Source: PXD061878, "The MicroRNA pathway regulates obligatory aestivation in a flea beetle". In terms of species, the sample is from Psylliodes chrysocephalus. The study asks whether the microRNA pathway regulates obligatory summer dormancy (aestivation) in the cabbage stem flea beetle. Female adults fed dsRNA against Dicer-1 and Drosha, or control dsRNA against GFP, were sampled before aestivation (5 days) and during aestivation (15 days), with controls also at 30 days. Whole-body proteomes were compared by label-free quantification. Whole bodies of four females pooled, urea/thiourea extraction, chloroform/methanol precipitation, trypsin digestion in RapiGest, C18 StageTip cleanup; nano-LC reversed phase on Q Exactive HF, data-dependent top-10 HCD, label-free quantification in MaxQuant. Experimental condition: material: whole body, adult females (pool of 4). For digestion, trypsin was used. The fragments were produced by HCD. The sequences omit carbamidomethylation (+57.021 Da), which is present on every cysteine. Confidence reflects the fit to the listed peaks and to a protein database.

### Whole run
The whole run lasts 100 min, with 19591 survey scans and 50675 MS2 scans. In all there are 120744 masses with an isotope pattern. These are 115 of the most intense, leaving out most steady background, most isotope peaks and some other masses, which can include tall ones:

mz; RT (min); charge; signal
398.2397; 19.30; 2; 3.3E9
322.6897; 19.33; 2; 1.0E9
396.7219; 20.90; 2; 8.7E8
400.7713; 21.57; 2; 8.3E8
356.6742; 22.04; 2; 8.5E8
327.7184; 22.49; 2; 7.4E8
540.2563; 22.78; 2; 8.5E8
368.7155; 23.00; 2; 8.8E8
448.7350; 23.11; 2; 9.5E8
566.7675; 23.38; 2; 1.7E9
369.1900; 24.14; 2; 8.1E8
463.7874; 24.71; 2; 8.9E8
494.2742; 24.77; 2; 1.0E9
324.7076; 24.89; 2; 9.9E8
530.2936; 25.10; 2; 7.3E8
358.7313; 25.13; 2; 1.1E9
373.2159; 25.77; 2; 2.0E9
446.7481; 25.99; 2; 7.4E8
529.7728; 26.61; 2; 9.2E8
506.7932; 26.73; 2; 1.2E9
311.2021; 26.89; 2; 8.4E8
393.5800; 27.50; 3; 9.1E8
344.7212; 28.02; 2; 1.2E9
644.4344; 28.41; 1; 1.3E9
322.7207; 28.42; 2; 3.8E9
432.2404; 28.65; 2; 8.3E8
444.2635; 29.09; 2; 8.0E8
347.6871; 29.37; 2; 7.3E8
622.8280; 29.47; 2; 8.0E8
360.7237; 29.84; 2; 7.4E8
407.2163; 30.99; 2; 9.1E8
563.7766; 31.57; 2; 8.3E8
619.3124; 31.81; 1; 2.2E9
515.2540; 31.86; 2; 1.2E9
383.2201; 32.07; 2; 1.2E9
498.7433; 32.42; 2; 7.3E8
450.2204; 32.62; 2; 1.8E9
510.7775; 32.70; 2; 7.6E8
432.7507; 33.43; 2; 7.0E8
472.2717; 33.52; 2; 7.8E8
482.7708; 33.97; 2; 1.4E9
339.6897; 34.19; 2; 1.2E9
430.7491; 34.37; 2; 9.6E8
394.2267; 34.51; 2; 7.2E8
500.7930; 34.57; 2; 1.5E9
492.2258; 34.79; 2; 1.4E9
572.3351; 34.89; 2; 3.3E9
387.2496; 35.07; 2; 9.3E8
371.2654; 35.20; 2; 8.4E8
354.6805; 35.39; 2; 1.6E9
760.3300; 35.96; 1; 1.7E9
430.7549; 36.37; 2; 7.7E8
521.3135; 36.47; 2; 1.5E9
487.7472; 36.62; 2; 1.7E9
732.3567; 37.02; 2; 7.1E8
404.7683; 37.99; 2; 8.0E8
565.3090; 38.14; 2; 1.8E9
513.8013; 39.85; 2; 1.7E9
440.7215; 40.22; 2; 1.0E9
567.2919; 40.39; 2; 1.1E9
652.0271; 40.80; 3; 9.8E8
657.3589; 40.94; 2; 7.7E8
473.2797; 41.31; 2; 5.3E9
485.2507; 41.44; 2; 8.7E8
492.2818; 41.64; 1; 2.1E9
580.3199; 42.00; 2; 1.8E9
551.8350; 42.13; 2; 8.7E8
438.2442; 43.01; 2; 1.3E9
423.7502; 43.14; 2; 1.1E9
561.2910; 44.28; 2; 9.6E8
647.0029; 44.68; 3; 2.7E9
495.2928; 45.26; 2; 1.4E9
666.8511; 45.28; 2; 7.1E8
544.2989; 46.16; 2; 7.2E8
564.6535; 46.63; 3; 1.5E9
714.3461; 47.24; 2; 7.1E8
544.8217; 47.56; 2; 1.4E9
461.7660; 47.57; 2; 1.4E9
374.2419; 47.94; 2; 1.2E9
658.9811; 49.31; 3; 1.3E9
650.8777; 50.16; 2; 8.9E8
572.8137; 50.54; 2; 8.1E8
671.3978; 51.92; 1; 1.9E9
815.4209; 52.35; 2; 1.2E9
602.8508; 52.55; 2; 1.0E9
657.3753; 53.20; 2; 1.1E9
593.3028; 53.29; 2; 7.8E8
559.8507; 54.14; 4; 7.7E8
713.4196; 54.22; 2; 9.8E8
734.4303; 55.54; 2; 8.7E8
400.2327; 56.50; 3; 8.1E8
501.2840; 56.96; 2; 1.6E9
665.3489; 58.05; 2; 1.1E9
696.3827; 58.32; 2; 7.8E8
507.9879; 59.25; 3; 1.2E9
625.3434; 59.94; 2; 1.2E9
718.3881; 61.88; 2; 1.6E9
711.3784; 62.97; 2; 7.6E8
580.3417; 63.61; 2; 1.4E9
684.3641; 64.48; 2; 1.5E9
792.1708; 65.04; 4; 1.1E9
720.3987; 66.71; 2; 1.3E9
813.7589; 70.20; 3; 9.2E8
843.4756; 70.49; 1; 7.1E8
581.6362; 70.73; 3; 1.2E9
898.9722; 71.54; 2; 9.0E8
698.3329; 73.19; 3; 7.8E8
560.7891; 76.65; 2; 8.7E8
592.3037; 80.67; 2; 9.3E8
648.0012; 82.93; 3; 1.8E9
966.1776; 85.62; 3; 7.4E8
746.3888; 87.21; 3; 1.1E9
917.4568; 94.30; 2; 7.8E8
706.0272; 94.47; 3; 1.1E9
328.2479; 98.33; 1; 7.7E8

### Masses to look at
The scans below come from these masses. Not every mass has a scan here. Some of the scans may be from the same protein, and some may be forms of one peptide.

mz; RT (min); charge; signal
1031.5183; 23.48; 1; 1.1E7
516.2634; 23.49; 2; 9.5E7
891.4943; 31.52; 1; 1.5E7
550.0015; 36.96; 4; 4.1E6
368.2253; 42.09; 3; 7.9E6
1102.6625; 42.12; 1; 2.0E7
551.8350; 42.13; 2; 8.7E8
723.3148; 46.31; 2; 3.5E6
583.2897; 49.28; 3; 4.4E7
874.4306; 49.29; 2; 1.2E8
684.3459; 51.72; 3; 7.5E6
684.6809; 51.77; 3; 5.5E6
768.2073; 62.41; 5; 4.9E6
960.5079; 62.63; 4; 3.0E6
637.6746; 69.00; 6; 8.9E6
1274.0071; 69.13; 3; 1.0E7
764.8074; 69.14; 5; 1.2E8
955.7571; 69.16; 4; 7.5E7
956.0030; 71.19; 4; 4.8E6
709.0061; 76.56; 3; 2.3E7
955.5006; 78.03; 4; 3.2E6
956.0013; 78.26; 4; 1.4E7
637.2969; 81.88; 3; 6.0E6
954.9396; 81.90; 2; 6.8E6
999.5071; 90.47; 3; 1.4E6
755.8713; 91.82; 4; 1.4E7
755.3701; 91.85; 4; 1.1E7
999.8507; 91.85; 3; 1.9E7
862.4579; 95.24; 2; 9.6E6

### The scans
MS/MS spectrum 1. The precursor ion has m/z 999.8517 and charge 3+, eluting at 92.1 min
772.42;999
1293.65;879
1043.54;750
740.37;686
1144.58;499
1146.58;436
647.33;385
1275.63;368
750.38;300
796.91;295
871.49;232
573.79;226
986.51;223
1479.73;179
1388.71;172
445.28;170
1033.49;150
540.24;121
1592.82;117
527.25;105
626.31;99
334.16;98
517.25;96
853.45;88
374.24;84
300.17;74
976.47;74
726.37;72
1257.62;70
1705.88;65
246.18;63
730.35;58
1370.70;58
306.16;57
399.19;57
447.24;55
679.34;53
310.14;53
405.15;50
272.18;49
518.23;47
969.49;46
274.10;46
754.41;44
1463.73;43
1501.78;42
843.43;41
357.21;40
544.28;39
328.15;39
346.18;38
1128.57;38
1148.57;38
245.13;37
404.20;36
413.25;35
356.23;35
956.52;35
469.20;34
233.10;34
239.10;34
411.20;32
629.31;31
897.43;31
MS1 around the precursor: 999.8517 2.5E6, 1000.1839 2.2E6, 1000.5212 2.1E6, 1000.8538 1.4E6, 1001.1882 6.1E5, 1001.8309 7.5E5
Call: APGGQEPLPEGLFWLLM[Oxidation]TGDVPTEAQVK at M+1 0.80 or PAGGQEPLPEGLFWLLM[Oxidation]TGDVPTEAQVK at M+1 0.10
These differ by one swap of neighbours.
Protein: Citrate synthase (PSYICH_LOCUS8557, A0A9P0CYN4), if the peptide is right
Ions assigned, assuming the first: 246.18: y(2), 272.18: int(WL-CO), 274.10: int(TGD), 300.17: int(WL), 306.16: int(FW-CO), 310.14: int(PTE-H2O), 328.15: int(PTE), 334.16: int(FW), 356.23: y(3)-H2O, 357.21: y(3)-NH3, 374.24: y(3), 399.19: int(PTEA), 411.20: b(5), 413.25: int(WLL), 445.28: y(4), 447.24: int(LFW), 469.20: int(PGGQE), 527.25: int(PTEAQ), 540.24: b(6), 544.28: int(PEGLF), 626.31: int(PTEAQV), 750.38: b(8), 754.41: y(7)-H2O, 772.42: y(7), 843.43: y(15)-H2O++, 871.49: y(8), 969.49: y(9)-NH3, 976.47: b(10), 986.51: y(9), 1033.49: b(11), 1043.54: y(10), 1128.57: b(12)-H2O, 1144.58: y(11), 1146.58: b(12), 1275.63: b(13)-H2O, 1293.65: b(13), 1479.73: b(14), 1592.82: b(15), 1705.88: b(16)

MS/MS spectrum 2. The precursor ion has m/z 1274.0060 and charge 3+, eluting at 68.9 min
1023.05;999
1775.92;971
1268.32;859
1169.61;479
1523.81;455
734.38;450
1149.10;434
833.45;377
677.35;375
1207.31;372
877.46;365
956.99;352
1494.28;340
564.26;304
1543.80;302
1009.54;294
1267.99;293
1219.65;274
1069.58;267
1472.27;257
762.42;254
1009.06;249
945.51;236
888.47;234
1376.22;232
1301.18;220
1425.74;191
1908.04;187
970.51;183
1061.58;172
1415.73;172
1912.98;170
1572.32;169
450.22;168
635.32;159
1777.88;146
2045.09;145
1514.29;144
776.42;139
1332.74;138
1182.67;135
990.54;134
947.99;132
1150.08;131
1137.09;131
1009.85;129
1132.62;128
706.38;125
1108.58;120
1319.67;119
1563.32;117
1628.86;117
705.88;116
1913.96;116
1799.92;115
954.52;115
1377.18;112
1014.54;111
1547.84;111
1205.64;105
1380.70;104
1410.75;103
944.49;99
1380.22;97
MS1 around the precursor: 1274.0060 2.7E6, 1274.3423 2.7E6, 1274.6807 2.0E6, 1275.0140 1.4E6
Call: AELPSHVVHVLNNLPTSVHPMSQLSAAITVLNSESK 0.99
Protein: Citrate synthase (PSYICH_LOCUS8557, A0A9P0CYN4)
Ions assigned: 450.22: y(4), 564.26: y(5), 635.32: b(6), 677.35: y(6), 705.88: b(13)++, 706.38: a(7), 734.38: b(7), 762.42: b(14)++, 776.42: y(7), 833.45: b(8), 877.46: y(8), 888.47: y(17)++, 945.51: b(18)-H2O++, 947.99: y(18)-H2O++, 954.52: b(18)++, 956.99: y(18)++, 970.51: b(9), 990.54: y(9), 1014.54: b(19)-NH3++, 1023.05: b(19)++, 1061.58: y(10), 1069.58: b(10), 1132.62: y(11), 1137.09: b(21)++, 1149.10: y(22)++, 1169.61: y(33)+++, 1182.67: b(11), 1205.64: y(23)++, 1207.31: y(34)+++, 1219.65: y(12), 1267.99: p-H2O+++, 1268.32: p-NH3+++, 1301.18: b(24)++, 1319.67: y(25)++, 1332.74: y(13), 1376.22: y(26)++, 1380.22: b(26)++, 1410.75: b(13), 1415.73: b(27)++, 1425.74: y(27)++, 1472.27: b(28)++, 1494.28: y(28)++, 1514.29: b(29)-NH3++, 1523.81: b(14), 1543.80: y(29)++, 1547.84: y(15), 1563.32: b(30)-H2O++, 1572.32: b(30)++, 1628.86: b(31)++, 1775.92: y(17), 1908.04: b(18), 1912.98: y(18), 2045.09: b(19)

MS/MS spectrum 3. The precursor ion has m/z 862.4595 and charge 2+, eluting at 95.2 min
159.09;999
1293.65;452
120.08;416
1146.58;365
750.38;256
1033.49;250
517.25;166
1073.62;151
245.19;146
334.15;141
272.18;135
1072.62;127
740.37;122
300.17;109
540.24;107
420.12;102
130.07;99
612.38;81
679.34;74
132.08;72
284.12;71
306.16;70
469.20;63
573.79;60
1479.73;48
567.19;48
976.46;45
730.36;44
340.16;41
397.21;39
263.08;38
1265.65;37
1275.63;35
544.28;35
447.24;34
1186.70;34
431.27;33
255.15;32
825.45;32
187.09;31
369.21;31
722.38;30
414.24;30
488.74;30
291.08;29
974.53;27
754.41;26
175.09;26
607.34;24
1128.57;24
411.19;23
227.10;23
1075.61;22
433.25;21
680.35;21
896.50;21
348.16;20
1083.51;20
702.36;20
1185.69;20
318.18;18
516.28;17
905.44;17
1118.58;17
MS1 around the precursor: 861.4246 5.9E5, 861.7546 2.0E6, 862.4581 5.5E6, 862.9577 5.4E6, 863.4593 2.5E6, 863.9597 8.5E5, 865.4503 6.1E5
Call: APGGQEPLPEGLFWLL 0.95
Protein: Citrate synthase (PSYICH_LOCUS8557, A0A9P0CYN4)
Ions assigned: 120.08: imm. F, 159.09: imm. W, 227.10: int(EP), 245.19: y(2), 272.18: int(WL-CO), 284.12: int(PEG), 300.17: int(WL), 306.16: int(FW-CO), 318.18: int(GLF), 334.15: int(FW), 340.16: int(PGGQ), 397.21: int(LPEG), 411.19: b(5), 431.27: y(3), 447.24: int(LFW), 469.20: int(PGGQE), 540.24: b(6), 544.28: int(PEGLF), 607.34: int(PLPEGL), 722.38: a(8), 730.36: int(PEGLFW), 750.38: b(8), 974.53: y(8), 976.46: b(10), 1033.49: b(11), 1118.58: a(12), 1128.57: b(12)-H2O, 1146.58: b(12), 1265.65: a(13), 1275.63: b(13)-H2O, 1293.65: b(13), 1479.73: b(14)

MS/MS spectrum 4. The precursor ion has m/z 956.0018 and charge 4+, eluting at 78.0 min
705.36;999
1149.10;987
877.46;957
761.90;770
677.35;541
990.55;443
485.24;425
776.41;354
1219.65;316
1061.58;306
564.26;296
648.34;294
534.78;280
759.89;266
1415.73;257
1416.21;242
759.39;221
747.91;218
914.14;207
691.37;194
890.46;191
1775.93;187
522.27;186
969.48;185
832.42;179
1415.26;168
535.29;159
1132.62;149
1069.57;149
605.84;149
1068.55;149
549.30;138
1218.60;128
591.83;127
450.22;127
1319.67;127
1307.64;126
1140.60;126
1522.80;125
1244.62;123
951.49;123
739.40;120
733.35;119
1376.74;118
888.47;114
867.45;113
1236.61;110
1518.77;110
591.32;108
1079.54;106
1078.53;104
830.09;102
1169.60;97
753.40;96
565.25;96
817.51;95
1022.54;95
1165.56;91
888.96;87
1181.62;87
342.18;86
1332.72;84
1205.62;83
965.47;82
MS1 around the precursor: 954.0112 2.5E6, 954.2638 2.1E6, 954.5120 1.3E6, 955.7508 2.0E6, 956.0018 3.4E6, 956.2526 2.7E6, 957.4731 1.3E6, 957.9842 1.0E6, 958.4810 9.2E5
Call: AELPSHVVHVLNNLPTSVHPMSQLSAAITVLNSESK at M+1 0.55 or AELPSHVVHVLNN[Deamidated]LPTSVHPMSQLSAAITVLNSESK 0.15 or AELPSHVVHVLN[Deamidated]NLPTSVHPMSQLSAAITVLNSESK 0.15
Protein: Citrate synthase (PSYICH_LOCUS8557, A0A9P0CYN4)
Ions assigned, assuming the first: 342.18: int(LNN), 450.22: y(4), 522.27: int(PTSVH), 535.29: b(10)++, 564.26: y(5), 591.83: b(11)++, 677.35: y(6), 759.39: y(7)-NH3, 776.41: y(7), 830.09: b(23)+++, 877.46: y(8), 888.47: y(17)++, 951.49: p-NH3++++, 990.55: y(9), 1061.58: y(10), 1069.57: b(10), 1132.62: y(11), 1140.60: y(22)-NH3++, 1149.10: y(22)++, 1169.60: y(33)+++, 1205.62: y(23)++, 1219.65: y(12), 1244.62: b(23)++, 1319.67: y(25)++, 1332.72: y(13), 1415.73: b(27)++, 1522.80: b(29)++, 1775.93: y(17)

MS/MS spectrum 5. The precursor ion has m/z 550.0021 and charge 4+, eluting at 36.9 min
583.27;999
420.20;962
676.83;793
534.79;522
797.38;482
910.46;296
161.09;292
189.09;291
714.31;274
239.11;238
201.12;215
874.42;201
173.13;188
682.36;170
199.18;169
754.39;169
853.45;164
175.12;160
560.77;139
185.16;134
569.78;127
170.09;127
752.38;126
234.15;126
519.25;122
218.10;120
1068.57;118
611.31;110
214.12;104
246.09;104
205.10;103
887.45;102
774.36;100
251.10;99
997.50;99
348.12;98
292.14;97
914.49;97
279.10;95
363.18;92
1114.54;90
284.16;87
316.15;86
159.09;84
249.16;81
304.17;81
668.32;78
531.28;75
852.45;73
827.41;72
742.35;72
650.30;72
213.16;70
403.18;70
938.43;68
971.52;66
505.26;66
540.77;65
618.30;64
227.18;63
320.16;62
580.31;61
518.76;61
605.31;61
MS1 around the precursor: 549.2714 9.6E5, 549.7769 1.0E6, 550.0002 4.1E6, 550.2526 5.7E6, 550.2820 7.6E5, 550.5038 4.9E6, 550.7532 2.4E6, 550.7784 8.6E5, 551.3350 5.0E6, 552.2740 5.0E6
Call: THGNDKVGEVTVDMMYGGMR 0.99
Protein: Citrate synthase (PSYICH_LOCUS8557, A0A9P0CYN4)
Ions assigned: 173.13: int(VT-CO), 175.12: y(1), 201.12: int(VT), 239.11: b(2), 246.09: int(GGM), 292.14: y(5)++, 316.15: int(TVD), 363.18: y(3), 403.18: y(4)-NH3, 420.20: y(4), 519.25: b(10)++, 560.77: b(11)-H2O++, 569.78: b(11)++, 583.27: y(5), 668.32: b(13)-NH3++, 676.83: b(13)++, 714.31: y(6), 742.35: b(14)++, 938.43: b(9)

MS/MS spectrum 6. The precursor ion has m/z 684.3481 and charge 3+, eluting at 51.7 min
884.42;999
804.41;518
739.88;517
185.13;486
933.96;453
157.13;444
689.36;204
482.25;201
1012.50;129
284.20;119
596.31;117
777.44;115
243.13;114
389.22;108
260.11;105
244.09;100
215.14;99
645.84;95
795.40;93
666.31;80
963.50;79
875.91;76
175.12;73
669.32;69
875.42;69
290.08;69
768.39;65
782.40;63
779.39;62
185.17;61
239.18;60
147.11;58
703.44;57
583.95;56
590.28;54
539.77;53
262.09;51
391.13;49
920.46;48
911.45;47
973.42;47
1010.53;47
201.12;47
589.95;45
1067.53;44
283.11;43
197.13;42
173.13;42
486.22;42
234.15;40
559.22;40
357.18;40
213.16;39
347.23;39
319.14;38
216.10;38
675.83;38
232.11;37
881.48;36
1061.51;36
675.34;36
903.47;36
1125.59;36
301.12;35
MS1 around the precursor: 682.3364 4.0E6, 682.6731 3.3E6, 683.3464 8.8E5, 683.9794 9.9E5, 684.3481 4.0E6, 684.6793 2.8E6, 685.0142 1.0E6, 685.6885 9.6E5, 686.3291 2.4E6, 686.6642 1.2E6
Call: ALVCETSVLDADEGIRFR 0.99
Protein: Citrate synthase (PSYICH_LOCUS8557, A0A9P0CYN4)
Ions assigned: 157.13: a(2), 175.12: y(1), 185.13: b(2), 185.17: int(LV-CO), 213.16: int(LV), 232.11: int(VC-CO), 260.11: int(VC), 262.09: int(CE-CO), 284.20: b(3), 290.08: int(CE), 389.22: y(6)++, 391.13: int(CET), 482.25: y(8)++, 539.77: y(9)++, 589.95: y(15)+++, 590.28: y(15)+++ isotope, 596.31: y(10)++, 645.84: y(11)++, 689.36: y(12)++, 739.88: y(13)++, 777.44: y(6), 795.40: y(14)-H2O++, 804.41: y(14)++, 875.91: y(15)-NH3++, 884.42: y(15)++, 933.96: y(16)++, 963.50: y(8), 1061.51: y(9)-NH3
Looks chimeric with: ELITELTTEYR (2+, m/z 684.36): 243.13: b(2), 669.32: y(5), 782.40: y(6), 911.45: y(7), 1012.50: y(8)

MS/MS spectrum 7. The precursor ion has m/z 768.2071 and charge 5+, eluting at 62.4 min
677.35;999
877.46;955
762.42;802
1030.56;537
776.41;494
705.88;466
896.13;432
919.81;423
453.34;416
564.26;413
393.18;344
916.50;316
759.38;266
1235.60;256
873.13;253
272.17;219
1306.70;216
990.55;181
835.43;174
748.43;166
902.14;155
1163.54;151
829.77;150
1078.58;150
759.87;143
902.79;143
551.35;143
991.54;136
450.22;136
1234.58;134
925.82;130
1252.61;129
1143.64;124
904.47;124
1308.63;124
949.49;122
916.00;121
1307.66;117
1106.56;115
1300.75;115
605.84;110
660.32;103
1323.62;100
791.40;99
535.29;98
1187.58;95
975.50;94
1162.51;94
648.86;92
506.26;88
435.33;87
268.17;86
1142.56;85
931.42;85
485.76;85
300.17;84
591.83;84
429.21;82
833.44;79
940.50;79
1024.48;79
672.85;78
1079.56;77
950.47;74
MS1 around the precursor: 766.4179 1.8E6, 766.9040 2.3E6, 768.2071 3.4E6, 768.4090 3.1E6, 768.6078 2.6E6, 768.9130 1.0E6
Call: AELPSHVVHVLNNLPTSVHPM[Oxidation]SQLSAAITVLNSESK at M+1 0.85
Protein: Citrate synthase (PSYICH_LOCUS8557, A0A9P0CYN4)
Ions assigned: 450.22: y(4), 485.76: b(9)++, 535.29: b(10)++, 564.26: y(5), 591.83: b(11)++, 648.86: b(12)++, 660.32: y(6)-NH3, 677.35: y(6), 705.88: b(13)++, 762.42: b(14)++, 776.41: y(7), 833.44: b(8), 835.43: b(23)+++, 873.13: b(24)+++, 877.46: y(8), 902.14: b(25)+++, 925.82: b(26)+++, 949.49: b(27)+++, 990.55: y(9)

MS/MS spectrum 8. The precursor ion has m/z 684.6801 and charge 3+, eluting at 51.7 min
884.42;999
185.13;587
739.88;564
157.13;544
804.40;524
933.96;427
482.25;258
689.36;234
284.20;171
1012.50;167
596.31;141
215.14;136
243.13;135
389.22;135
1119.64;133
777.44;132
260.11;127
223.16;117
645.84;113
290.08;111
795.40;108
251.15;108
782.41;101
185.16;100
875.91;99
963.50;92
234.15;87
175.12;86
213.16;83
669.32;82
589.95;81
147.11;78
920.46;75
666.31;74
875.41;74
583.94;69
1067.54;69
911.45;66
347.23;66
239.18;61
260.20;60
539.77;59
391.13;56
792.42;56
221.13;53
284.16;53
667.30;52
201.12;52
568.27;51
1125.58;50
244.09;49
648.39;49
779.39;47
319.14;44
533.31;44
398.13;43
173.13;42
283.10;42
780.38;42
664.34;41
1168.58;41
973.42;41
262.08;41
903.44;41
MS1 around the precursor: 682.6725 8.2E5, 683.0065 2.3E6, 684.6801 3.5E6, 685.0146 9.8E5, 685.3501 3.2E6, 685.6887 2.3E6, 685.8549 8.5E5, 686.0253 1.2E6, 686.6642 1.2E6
Call: ALVCETSVLDADEGIRFR at M+1 0.99
Protein: Citrate synthase (PSYICH_LOCUS8557, A0A9P0CYN4)
Ions assigned: 157.13: a(2), 175.12: y(1), 185.13: b(2), 185.16: int(LV-CO), 213.16: int(LV), 260.11: int(VC), 262.08: int(CE-CO), 284.20: b(3), 290.08: int(CE), 389.22: y(6)++, 391.13: int(CET), 482.25: y(8)++, 539.77: y(9)++, 589.95: y(15)+++, 596.31: y(10)++, 645.84: y(11)++, 648.39: y(5), 689.36: y(12)++, 739.88: y(13)++, 777.44: y(6), 795.40: y(14)-H2O++, 804.40: y(14)++, 875.41: y(15)-H2O++, 875.91: y(15)-NH3++, 884.42: y(15)++, 933.96: y(16)++, 963.50: y(8)

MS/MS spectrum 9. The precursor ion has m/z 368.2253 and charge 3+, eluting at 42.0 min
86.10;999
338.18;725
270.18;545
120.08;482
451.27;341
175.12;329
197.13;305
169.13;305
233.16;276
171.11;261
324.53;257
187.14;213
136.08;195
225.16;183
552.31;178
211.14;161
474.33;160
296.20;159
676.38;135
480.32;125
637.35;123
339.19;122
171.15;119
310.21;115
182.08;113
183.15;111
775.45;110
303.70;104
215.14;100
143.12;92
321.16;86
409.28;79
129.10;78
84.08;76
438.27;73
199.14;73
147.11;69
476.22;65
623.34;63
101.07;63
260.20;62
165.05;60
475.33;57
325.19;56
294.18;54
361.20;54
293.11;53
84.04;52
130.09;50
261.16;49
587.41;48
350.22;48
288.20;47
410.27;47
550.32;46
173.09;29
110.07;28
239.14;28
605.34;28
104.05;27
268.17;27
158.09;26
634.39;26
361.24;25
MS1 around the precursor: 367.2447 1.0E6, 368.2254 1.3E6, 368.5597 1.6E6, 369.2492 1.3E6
Call: LPVVAATIYR 0.99
Protein: Citrate synthase (PSYICH_LOCUS8557, A0A9P0CYN4)
Ions assigned: 86.10: imm. L/I, 136.08: imm. Y, 143.12: int(VA-CO), 158.09: y(1)-NH3, 169.13: int(PV-CO), 171.11: int(VA), 171.15: int(VV-CO), 173.09: int(AT), 175.12: y(1), 183.15: a(2), 187.14: int(TI-CO), 197.13: int(PV), 199.14: int(VV), 211.14: b(2), 215.14: int(TI), 270.18: int(VVA), 296.20: int(PVV), 310.21: b(3), 321.16: y(2)-NH3, 338.18: y(2), 409.28: b(4), 438.27: int(PVVAA), 451.27: y(3), 480.32: b(5), 552.31: y(4), 605.34: y(5)-H2O, 623.34: y(5), 634.39: b(7)-H2O, 676.38: y(6)-H2O, 775.45: y(7)-H2O

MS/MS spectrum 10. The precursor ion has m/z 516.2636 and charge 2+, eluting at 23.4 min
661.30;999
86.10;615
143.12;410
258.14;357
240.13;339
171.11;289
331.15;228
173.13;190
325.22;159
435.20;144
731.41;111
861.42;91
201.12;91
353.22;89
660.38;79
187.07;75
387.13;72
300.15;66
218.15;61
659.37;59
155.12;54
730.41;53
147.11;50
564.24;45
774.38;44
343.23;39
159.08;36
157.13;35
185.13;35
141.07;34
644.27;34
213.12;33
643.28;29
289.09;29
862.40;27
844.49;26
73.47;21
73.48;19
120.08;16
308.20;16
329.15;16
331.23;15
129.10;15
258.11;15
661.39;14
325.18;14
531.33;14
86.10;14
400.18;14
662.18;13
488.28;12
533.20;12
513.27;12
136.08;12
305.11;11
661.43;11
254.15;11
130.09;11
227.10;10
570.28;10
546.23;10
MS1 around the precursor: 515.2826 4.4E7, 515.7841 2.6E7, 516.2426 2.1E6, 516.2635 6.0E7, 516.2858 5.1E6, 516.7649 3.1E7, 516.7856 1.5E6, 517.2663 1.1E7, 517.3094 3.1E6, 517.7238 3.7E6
Call: GLSIPECQK 0.99
Protein: Citrate synthase (PSYICH_LOCUS8557, A0A9P0CYN4)
Ions assigned: 86.10: imm. L/I, 129.10: y(1)-H2O, 130.09: y(1)-NH3, 143.12: a(2), 147.11: y(1), 171.11: b(2), 173.13: int(LS-CO), 201.12: int(LS), 227.10: int(PE), 240.13: b(3)-H2O, 258.14: b(3), 289.09: int(CQ), 331.15: y(5)++, 353.22: b(4)-H2O, 387.13: int(PEC), 435.20: y(3), 546.23: y(4)-H2O, 564.24: y(4), 644.27: y(5)-NH3, 661.30: y(5), 774.38: y(6), 861.42: y(7)

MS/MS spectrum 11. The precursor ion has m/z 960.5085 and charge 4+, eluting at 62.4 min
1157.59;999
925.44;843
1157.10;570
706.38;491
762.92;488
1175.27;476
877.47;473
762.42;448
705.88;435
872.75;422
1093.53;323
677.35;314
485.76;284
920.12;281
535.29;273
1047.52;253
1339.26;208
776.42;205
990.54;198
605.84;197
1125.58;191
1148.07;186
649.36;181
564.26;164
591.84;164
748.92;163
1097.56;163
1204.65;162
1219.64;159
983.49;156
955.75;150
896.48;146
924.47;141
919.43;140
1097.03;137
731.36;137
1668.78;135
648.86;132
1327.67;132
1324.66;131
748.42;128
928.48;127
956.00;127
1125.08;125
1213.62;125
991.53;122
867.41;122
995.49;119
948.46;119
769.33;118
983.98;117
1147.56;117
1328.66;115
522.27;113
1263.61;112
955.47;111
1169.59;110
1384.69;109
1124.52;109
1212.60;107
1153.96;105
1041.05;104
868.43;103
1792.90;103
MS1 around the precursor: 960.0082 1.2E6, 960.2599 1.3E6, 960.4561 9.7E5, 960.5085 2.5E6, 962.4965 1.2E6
Call: AELPSHVVHVLNNLPTSVHPM[Oxidation]SQLSAAITVLNSESK at M+3 0.85
Protein: Citrate synthase (PSYICH_LOCUS8557, A0A9P0CYN4)
Ions assigned: 485.76: b(9)++, 522.27: int(PTSVH), 535.29: b(10)++, 564.26: y(5), 591.84: b(11)++, 648.86: b(12)++, 649.36: b(12)++ isotope, 677.35: y(6), 705.88: b(13)++, 706.38: b(13)++ isotope, 762.42: b(14)++, 762.92: b(14)++ isotope, 776.42: y(7), 877.47: y(8), 896.48: y(17)++, 956.00: y(18)-H2O++, 990.54: y(9), 1148.07: y(22)-H2O++, 1157.10: y(22)++, 1157.59: y(22)++ isotope, 1213.62: y(23)++, 1219.64: y(12), 1327.67: y(25)++

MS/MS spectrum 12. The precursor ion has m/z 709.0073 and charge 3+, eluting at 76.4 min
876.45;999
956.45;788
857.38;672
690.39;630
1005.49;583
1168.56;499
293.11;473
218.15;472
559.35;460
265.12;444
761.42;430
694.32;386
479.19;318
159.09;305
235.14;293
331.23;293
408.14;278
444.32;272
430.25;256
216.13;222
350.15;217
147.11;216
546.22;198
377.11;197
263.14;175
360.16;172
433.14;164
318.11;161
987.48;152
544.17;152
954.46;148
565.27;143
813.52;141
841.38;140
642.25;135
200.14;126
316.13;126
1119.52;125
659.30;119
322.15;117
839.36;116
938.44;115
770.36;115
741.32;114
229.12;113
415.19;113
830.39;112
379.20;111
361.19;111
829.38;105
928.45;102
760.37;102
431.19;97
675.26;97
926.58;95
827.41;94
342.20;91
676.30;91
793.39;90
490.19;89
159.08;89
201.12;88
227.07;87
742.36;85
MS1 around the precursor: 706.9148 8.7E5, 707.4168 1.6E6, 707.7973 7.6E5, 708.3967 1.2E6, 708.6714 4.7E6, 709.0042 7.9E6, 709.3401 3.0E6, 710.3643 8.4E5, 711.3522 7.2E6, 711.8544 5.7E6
Call: SKYWEYVYEDAMDLIAK at M+1 0.99
Protein: Citrate synthase (PSYICH_LOCUS8557, A0A9P0CYN4)
Ions assigned: 147.11: y(1), 159.09: imm. W, 200.14: y(2)-H2O, 201.12: y(2)-NH3, 216.13: b(2), 218.15: y(2), 229.12: int(DL), 235.14: int(YV-CO), 263.14: int(YV), 265.12: int(EY-CO), 293.11: int(EY), 316.13: int(WE), 318.11: int(DAM), 322.15: int(YW-CO), 331.23: y(3), 342.20: int(DLI), 350.15: int(YW), 360.16: int(MDL), 361.19: b(3)-H2O, 379.20: b(3), 408.14: int(YED), 431.19: int(AMDL), 433.14: int(DAMD), 444.32: y(4), 479.19: int(YWE), 559.35: y(5), 565.27: b(4), 676.30: b(5)-H2O, 690.39: y(6), 694.32: b(5), 761.42: y(7), 857.38: b(6), 876.45: y(8), 928.45: a(7), 938.44: b(7)-H2O, 956.45: b(7), 987.48: y(9)-H2O, 1005.49: y(9), 1119.52: b(8), 1168.56: y(10)

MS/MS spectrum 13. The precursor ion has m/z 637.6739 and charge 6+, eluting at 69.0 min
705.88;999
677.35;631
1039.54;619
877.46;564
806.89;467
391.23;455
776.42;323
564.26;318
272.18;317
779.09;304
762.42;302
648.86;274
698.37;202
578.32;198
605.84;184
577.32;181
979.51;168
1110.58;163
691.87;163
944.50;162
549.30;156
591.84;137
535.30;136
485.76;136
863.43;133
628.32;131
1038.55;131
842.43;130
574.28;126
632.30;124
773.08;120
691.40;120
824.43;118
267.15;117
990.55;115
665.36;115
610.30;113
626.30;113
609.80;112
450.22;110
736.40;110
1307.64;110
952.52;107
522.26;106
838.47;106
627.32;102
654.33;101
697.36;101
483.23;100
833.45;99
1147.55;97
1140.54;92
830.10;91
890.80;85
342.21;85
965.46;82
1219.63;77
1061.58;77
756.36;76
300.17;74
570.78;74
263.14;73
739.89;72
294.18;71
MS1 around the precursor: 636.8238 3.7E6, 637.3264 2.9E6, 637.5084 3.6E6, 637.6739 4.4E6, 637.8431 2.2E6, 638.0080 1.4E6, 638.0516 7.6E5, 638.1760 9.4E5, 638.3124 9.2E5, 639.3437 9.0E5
Call: AELPSHVVHVLNNLPTSVHPMSQLSAAITVLNSESK at M+1 0.85
Protein: Citrate synthase (PSYICH_LOCUS8557, A0A9P0CYN4)
Ions assigned: 450.22: y(4), 485.76: b(9)++, 522.26: int(PTSVH), 535.30: b(10)++, 564.26: y(5), 591.84: b(11)++, 648.86: b(12)++, 677.35: y(6), 705.88: b(13)++, 762.42: b(14)++, 776.42: y(7), 830.10: b(23)+++, 833.45: b(8), 877.46: y(8), 990.55: y(9), 1061.58: y(10)

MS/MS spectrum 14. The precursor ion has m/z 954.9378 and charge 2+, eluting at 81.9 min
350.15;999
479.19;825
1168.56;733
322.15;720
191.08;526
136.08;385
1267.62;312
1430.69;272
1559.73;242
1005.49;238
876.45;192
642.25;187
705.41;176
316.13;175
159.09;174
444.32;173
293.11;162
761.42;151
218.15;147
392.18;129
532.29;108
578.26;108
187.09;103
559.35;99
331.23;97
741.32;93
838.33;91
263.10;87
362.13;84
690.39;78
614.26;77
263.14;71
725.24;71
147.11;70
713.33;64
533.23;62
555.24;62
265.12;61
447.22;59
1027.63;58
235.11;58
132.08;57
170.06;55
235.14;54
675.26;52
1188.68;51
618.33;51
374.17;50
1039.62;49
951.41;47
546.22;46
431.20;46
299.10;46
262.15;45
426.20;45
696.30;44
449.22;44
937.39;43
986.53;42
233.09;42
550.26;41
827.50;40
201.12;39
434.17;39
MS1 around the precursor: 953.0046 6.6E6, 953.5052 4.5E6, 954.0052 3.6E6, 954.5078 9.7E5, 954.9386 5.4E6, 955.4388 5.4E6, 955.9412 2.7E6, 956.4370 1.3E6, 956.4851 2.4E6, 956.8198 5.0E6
Call: YWEYVYEDAMDLIAK 0.99
Protein: Citrate synthase (PSYICH_LOCUS8557, A0A9P0CYN4)
Ions assigned: 136.08: imm. Y, 147.11: y(1), 159.09: imm. W, 201.12: y(2)-NH3, 218.15: y(2), 235.14: int(YV-CO), 263.14: int(YV), 265.12: int(EY-CO), 293.11: int(EY), 316.13: int(WE), 322.15: a(2), 331.23: y(3), 350.15: b(2), 374.17: int(EYV-H2O), 392.18: int(EYV), 426.20: int(YVY), 431.20: int(AMDL), 444.32: y(4), 479.19: b(3), 555.24: int(EYVY), 559.35: y(5), 578.26: int(WEYV), 614.26: a(4), 642.25: b(4), 690.39: y(6), 713.33: a(5), 741.32: b(5), 761.42: y(7), 876.45: y(8), 1005.49: y(9), 1168.56: y(10), 1267.62: y(11), 1430.69: y(12), 1559.73: y(13)

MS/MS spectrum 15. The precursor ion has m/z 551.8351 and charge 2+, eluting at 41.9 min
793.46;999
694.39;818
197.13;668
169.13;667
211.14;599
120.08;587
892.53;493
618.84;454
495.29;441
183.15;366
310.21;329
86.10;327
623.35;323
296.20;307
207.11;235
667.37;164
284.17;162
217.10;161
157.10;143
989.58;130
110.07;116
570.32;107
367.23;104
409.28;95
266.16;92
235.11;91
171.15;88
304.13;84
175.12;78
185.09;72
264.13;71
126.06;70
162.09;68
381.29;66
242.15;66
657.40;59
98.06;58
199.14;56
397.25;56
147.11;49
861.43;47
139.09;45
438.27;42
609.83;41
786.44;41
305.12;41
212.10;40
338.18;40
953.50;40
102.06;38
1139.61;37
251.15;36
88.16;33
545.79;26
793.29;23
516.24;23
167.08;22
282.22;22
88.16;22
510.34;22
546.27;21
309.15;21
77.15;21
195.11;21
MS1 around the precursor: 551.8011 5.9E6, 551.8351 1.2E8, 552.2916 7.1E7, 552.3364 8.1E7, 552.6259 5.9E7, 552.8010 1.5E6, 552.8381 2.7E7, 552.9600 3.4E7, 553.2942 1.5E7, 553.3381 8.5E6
The same neutral mass as scan 9, at another charge and at about the same time. Shared peaks include that scan's b(2), b(3), b(4), y(1), y(2) and y(5).
Call: LPVVAATIYR 0.99
Protein: Citrate synthase (PSYICH_LOCUS8557, A0A9P0CYN4)
Ions assigned: 86.10: imm. L/I, 169.13: int(PV-CO), 171.15: int(VV-CO), 175.12: y(1), 183.15: a(2), 197.13: int(PV), 199.14: int(VV), 211.14: b(2), 242.15: int(VAA), 282.22: a(3), 296.20: int(PVV), 310.21: b(3), 338.18: y(2), 367.23: int(PVVA), 381.29: a(4), 409.28: b(4), 438.27: int(PVVAA), 495.29: y(9)++, 623.35: y(5), 694.39: y(6), 793.46: y(7), 892.53: y(8), 989.58: y(9)

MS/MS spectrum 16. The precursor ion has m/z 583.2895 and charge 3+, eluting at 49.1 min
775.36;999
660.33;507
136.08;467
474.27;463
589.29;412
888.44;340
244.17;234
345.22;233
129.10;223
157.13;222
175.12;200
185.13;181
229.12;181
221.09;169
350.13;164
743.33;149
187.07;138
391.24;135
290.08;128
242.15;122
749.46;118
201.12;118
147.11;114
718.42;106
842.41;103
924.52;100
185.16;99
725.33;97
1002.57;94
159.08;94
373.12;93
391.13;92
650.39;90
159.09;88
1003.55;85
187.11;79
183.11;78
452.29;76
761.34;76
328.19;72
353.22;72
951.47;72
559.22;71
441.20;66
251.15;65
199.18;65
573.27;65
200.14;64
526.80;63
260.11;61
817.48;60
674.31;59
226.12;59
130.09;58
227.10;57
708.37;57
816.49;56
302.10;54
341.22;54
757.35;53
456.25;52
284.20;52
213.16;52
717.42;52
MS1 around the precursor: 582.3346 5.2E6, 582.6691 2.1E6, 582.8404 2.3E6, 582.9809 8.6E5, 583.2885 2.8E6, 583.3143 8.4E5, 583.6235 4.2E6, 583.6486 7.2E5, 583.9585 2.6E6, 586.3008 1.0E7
Compared with scan 6, this peptide measures about 303.18 Da lighter. The peaks in common include that scan's b(2), b(3) and y(1). Shifted by that mass: scan 6's y(6) to 474.27 (y(4) here), y(8) to 660.33 (y(6) here).
Call: ALVCETSVLDADEGIR 0.99
Protein: Citrate synthase (PSYICH_LOCUS8557, A0A9P0CYN4)
Ions assigned: 157.13: a(2), 159.08: int(DA-CO), 175.12: y(1), 185.13: b(2), 185.16: int(LV-CO), 187.07: int(DA), 187.11: int(SV), 201.12: int(LD-CO), 213.16: int(LV), 229.12: int(LD), 260.11: int(VC), 284.20: b(3), 290.08: int(CE), 302.10: int(DAD), 345.22: y(3), 373.12: int(CET-H2O), 391.13: int(CET), 456.25: y(4)-H2O, 474.27: y(4), 573.27: b(5), 589.29: y(5), 660.33: y(6), 674.31: b(6), 743.33: b(7)-H2O, 757.35: y(7)-H2O, 761.34: b(7), 775.36: y(7), 842.41: b(8)-H2O, 888.44: y(8)

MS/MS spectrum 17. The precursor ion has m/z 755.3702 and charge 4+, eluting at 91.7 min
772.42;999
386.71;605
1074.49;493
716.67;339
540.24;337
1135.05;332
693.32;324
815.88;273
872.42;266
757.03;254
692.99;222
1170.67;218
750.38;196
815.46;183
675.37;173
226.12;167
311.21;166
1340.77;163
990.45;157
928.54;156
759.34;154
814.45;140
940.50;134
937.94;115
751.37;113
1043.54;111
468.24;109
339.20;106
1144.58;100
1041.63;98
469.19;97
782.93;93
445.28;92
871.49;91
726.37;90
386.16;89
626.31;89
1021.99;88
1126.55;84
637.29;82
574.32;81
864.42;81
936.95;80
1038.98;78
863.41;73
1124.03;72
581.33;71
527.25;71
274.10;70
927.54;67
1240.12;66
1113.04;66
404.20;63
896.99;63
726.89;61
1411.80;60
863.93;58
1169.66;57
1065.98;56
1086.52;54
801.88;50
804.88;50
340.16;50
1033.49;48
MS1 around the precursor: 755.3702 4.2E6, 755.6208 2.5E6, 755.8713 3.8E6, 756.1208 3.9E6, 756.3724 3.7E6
Call: unknown

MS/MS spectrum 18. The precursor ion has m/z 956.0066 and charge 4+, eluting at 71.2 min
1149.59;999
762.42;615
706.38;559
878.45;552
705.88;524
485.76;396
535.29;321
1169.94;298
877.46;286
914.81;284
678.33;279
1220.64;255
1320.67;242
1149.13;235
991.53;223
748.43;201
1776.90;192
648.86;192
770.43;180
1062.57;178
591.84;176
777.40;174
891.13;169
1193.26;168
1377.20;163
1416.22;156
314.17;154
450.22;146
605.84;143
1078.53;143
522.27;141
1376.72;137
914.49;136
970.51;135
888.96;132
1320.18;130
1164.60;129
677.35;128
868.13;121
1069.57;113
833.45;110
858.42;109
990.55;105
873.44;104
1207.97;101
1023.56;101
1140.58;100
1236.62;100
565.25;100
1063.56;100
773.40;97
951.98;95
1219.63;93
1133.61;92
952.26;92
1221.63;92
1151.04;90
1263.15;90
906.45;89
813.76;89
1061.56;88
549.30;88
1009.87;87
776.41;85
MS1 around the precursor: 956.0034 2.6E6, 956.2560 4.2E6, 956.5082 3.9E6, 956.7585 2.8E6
Against scan 2, this peptide measures about 1.00 Da heavier. Shared peaks include scan 2's b(8), b(9), b(10), b(13)++, b(14)++ and y(4). Moved by the same mass: scan 2's y(6) to 678.33, y(7) to 777.40, y(8) to 878.45, y(9) to 991.53, y(10) to 1062.57.
Call: AELPSHVVHVLNNLPTSVHPMSQLSAAITVLN[Deamidated]SESK 0.98
Protein: Citrate synthase (PSYICH_LOCUS8557, A0A9P0CYN4)
Ions assigned: 314.17: b(3), 450.22: y(4), 485.76: b(9)++, 522.27: int(PTSVH), 535.29: b(10)++, 565.25: y(5), 591.84: b(11)++, 648.86: b(12)++, 678.33: y(6), 705.88: b(13)++, 706.38: b(13)++ isotope, 762.42: b(14)++, 777.40: y(7), 833.45: b(8), 878.45: y(8), 888.96: y(17)++, 970.51: b(9), 991.53: y(9), 1062.57: y(10), 1069.57: b(10), 1133.61: y(11), 1140.58: y(22)-H2O++, 1149.59: y(22)++, 1169.94: y(33)+++, 1220.64: y(12), 1263.15: y(24)++, 1320.18: y(25)++, 1376.72: y(26)++, 1776.90: y(17)

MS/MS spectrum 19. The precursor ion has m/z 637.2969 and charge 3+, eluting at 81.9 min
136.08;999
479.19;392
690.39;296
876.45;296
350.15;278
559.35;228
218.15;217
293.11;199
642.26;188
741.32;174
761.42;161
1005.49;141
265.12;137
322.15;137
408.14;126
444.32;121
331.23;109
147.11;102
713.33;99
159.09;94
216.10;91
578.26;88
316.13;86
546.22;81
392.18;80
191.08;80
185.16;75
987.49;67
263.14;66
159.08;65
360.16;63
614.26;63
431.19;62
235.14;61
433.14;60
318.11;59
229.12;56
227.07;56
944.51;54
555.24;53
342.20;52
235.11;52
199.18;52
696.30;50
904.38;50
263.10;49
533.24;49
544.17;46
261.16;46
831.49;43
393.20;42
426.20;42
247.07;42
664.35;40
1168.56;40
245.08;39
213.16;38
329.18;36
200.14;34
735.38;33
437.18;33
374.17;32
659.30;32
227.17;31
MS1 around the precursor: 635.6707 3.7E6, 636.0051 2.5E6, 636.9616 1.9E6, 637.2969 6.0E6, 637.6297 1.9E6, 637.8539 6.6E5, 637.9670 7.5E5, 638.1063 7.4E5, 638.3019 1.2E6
Call: YWEYVYEDAMDLIAK at M+1 0.99
Protein: Citrate synthase (PSYICH_LOCUS8557, A0A9P0CYN4)
Ions assigned: 136.08: imm. Y, 147.11: y(1), 159.09: imm. W, 199.18: int(LI-CO), 200.14: y(2)-H2O, 218.15: y(2), 227.07: int(ED-H2O), 227.17: int(LI), 229.12: int(DL), 235.14: int(YV-CO), 245.08: int(ED), 247.07: int(MD), 263.14: int(YV), 265.12: int(EY-CO), 293.11: int(EY), 316.13: int(WE), 318.11: int(DAM), 322.15: a(2), 331.23: y(3), 342.20: int(DLI), 350.15: b(2), 374.17: int(EYV-H2O), 392.18: int(EYV), 408.14: int(YED), 426.20: int(YVY), 431.19: int(AMDL), 433.14: int(DAMD), 444.32: y(4), 479.19: b(3), 555.24: int(EYVY), 559.35: y(5), 578.26: int(WEYV), 614.26: a(4), 642.26: b(4), 690.39: y(6), 713.33: a(5), 741.32: b(5), 761.42: y(7), 876.45: y(8), 904.38: b(6), 987.49: y(9)-H2O, 1005.49: y(9), 1168.56: y(10)

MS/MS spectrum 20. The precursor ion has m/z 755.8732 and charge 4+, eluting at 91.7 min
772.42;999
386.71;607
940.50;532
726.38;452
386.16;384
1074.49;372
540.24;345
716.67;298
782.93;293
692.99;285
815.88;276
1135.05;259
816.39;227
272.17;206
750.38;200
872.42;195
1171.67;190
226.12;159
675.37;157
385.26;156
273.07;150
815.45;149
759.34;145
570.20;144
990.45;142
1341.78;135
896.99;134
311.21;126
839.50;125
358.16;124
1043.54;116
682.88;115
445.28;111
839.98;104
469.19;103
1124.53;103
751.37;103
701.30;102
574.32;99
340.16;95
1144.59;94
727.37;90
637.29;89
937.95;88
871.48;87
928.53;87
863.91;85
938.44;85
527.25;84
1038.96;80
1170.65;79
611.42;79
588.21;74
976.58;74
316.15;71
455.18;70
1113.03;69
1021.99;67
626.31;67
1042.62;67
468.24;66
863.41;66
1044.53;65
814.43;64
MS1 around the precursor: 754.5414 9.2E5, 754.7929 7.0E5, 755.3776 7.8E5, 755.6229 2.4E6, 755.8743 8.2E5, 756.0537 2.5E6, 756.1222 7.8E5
Call: unidentified

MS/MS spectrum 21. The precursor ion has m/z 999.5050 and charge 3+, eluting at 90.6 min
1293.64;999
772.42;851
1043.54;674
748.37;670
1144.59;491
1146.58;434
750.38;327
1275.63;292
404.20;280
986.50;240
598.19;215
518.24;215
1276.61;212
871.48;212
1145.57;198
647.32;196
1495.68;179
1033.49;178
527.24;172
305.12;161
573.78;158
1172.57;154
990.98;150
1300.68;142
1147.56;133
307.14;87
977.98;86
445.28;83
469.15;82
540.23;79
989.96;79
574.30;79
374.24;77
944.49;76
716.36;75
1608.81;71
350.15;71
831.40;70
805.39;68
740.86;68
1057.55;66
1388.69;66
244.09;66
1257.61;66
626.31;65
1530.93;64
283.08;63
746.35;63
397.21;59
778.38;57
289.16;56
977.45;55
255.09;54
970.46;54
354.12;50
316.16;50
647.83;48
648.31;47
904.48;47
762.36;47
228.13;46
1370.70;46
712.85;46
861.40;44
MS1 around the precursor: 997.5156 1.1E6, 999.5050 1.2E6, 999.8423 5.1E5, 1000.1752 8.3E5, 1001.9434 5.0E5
Compared with scan 3, the neutral mass is about 1272.59 Da heavier. Recurring here: that scan's b(6), b(8), b(11), b(12) and b(13).
Call: APGGQEPLPEGLFW[Oxidation]LLMTGDVPTEAQVK 0.98
Protein: Citrate synthase (PSYICH_LOCUS8557, A0A9P0CYN4)
Ions assigned: 228.13: int(QV), 316.16: int(W[Oxidation]L), 350.15: int(FW[Oxidation]), 374.24: y(3), 397.21: int(LPEG), 445.28: y(4), 527.24: int(PTEAQ), 540.23: b(6), 626.31: int(PTEAQV), 746.35: int(PEGLFW[Oxidation]), 750.38: b(8), 772.42: y(7), 871.48: y(8), 986.50: y(9), 1033.49: b(11), 1043.54: y(10), 1144.59: y(11), 1146.58: b(12), 1257.61: y(12)-H2O, 1275.63: y(12), 1276.61: b(13)-NH3, 1293.64: b(13), 1370.70: y(13)-H2O, 1388.69: y(13), 1608.81: b(15)

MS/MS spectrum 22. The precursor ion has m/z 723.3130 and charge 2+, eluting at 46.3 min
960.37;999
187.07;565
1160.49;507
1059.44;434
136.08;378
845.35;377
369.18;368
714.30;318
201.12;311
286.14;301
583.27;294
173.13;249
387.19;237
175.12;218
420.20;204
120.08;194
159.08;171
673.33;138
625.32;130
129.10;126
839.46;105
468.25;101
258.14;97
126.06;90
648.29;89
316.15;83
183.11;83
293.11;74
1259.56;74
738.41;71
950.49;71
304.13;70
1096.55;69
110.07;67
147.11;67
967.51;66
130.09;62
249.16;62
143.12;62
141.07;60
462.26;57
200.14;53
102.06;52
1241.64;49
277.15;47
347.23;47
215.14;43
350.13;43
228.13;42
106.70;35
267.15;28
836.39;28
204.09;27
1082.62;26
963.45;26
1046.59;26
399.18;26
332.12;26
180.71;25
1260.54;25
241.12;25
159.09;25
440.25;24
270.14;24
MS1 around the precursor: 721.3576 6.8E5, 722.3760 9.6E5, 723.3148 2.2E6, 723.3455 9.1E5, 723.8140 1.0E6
Against scan 5, this peptide measures about 751.37 Da lighter. Shared peaks include scan 5's y(1), y(4), y(5) and y(6).
Call: GEVTVDMMYGGMR 0.99
Protein: Citrate synthase (PSYICH_LOCUS8557, A0A9P0CYN4)
Ions assigned: 102.06: imm. E, 136.08: imm. Y, 159.08: a(2), 173.13: int(VT-CO), 175.12: y(1), 183.11: int(VT-H2O), 187.07: b(2), 201.12: int(VT), 258.14: a(3), 286.14: b(3), 316.15: int(TVD), 369.18: b(4)-H2O, 387.19: b(4), 420.20: y(4), 468.25: b(5)-H2O, 583.27: y(5), 714.30: y(6), 845.35: y(7), 960.37: y(8), 1059.44: y(9), 1160.49: y(10), 1259.56: y(11)

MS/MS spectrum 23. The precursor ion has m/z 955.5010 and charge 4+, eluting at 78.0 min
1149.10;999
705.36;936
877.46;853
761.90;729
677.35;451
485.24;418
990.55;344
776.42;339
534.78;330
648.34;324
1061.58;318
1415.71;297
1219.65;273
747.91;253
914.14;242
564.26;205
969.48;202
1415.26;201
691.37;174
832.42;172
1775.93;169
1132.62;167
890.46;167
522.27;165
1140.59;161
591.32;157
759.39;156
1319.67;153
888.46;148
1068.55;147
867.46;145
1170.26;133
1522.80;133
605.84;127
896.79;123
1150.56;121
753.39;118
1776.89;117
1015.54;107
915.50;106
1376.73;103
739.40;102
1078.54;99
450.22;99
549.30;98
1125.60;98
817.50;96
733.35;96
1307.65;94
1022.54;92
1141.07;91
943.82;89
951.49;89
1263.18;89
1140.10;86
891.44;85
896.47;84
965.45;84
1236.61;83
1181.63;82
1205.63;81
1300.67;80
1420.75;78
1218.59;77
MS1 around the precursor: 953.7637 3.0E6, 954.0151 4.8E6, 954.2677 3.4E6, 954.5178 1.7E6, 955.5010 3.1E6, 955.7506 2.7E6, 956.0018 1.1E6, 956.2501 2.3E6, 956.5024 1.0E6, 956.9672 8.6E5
Call: AELP[Oxidation]SHVVHVLN[Ammonia-loss]NLPTSVHPMSQLSAAITVLNSESK 0.30 or AELPSH[Oxidation]VVHVLN[Ammonia-loss]NLPTSVHPMSQLSAAITVLNSESK 0.10
The peaks do not settle the modification site.
Protein: Citrate synthase (PSYICH_LOCUS8557, A0A9P0CYN4), if the peptide is right
Ions assigned, assuming the first: 450.22: y(4), 522.27: int(PTSVH), 564.26: y(5), 648.34: b(12)++, 677.35: y(6), 705.36: b(13)++, 753.39: b(14)-NH3++, 759.39: y(7)-NH3, 761.90: b(14)++, 776.42: y(7), 867.46: b(24)+++, 877.46: y(8), 888.46: y(17)++, 896.47: b(25)+++, 943.82: b(27)+++, 990.55: y(9), 1022.54: b(19)++, 1061.58: y(10), 1132.62: y(11), 1140.59: y(22)-NH3++, 1149.10: y(22)++, 1205.63: y(23)++, 1219.65: y(12), 1300.67: b(24)++, 1522.80: b(14), 1775.93: y(17)

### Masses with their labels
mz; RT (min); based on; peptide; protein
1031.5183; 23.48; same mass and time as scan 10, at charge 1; GLSIPECQK; Citrate synthase (A0A9P0CYN4)
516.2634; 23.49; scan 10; GLSIPECQK; Citrate synthase (A0A9P0CYN4)
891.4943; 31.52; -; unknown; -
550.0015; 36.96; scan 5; THGNDKVGEVTVDMMYGGMR; Citrate synthase (A0A9P0CYN4)
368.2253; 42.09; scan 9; LPVVAATIYR; Citrate synthase (A0A9P0CYN4)
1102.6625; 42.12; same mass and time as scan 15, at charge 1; LPVVAATIYR; Citrate synthase (A0A9P0CYN4)
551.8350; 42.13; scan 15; LPVVAATIYR; Citrate synthase (A0A9P0CYN4)
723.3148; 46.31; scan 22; GEVTVDMMYGGMR; Citrate synthase (A0A9P0CYN4)
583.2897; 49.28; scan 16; ALVCETSVLDADEGIR; Citrate synthase (A0A9P0CYN4)
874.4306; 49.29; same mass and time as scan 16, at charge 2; ALVCETSVLDADEGIR; Citrate synthase (A0A9P0CYN4)
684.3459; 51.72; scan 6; ALVCETSVLDADEGIRFR; Citrate synthase (A0A9P0CYN4)
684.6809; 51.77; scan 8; ALVCETSVLDADEGIRFR at M+1; Citrate synthase (A0A9P0CYN4)
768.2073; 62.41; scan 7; AELPSHVVHVLNNLPTSVHPM[Oxidation]SQLSAAITVLNSESK at M+1; Citrate synthase (A0A9P0CYN4)
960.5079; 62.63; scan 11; AELPSHVVHVLNNLPTSVHPM[Oxidation]SQLSAAITVLNSESK at M+3; Citrate synthase (A0A9P0CYN4)
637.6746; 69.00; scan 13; AELPSHVVHVLNNLPTSVHPMSQLSAAITVLNSESK at M+1; Citrate synthase (A0A9P0CYN4)
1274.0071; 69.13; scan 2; AELPSHVVHVLNNLPTSVHPMSQLSAAITVLNSESK; Citrate synthase (A0A9P0CYN4)
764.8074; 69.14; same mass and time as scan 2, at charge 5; AELPSHVVHVLNNLPTSVHPMSQLSAAITVLNSESK; Citrate synthase (A0A9P0CYN4)
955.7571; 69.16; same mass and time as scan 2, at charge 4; AELPSHVVHVLNNLPTSVHPMSQLSAAITVLNSESK; Citrate synthase (A0A9P0CYN4)
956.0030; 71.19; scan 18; AELPSHVVHVLNNLPTSVHPMSQLSAAITVLN[Deamidated]SESK; Citrate synthase (A0A9P0CYN4)
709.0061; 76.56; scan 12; SKYWEYVYEDAMDLIAK at M+1; Citrate synthase (A0A9P0CYN4)
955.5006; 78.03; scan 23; AELP[Oxidation]SHVVHVLN[Ammonia-loss]NLPTSVHPMSQLSAAITVLNSESK (only a guess); Citrate synthase (A0A9P0CYN4), if the peptide is right
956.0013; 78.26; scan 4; AELPSHVVHVLNNLPTSVHPMSQLSAAITVLNSESK at M+1 (modification uncertain); Citrate synthase (A0A9P0CYN4)
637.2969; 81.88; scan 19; YWEYVYEDAMDLIAK at M+1; Citrate synthase (A0A9P0CYN4)
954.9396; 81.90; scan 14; YWEYVYEDAMDLIAK; Citrate synthase (A0A9P0CYN4)
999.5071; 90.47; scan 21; APGGQEPLPEGLFW[Oxidation]LLMTGDVPTEAQVK; Citrate synthase (A0A9P0CYN4)
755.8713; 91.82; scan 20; unknown; -
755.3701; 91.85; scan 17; unknown; -
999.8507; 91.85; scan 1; APGGQEPLPEGLFWLLM[Oxidation]TGDVPTEAQVK at M+1 (uncertain); Citrate synthase (A0A9P0CYN4), if the peptide is right
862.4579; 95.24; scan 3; APGGQEPLPEGLFWLL; Citrate synthase (A0A9P0CYN4)

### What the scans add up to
- Scans 2, 3, 4, 5, 6, 7, 8, 9, 10, 11, 12, 13, 14, 15, 16, 18, 19, 21 and 22: 11 peptides of Citrate synthase (PSYICH_LOCUS8557, A0A9P0CYN4). These scans cover residues 57-76, 80-106, 111-138, 148-183 and 195-221 of its 467 residues. Scans 1 and 23 may belong here too.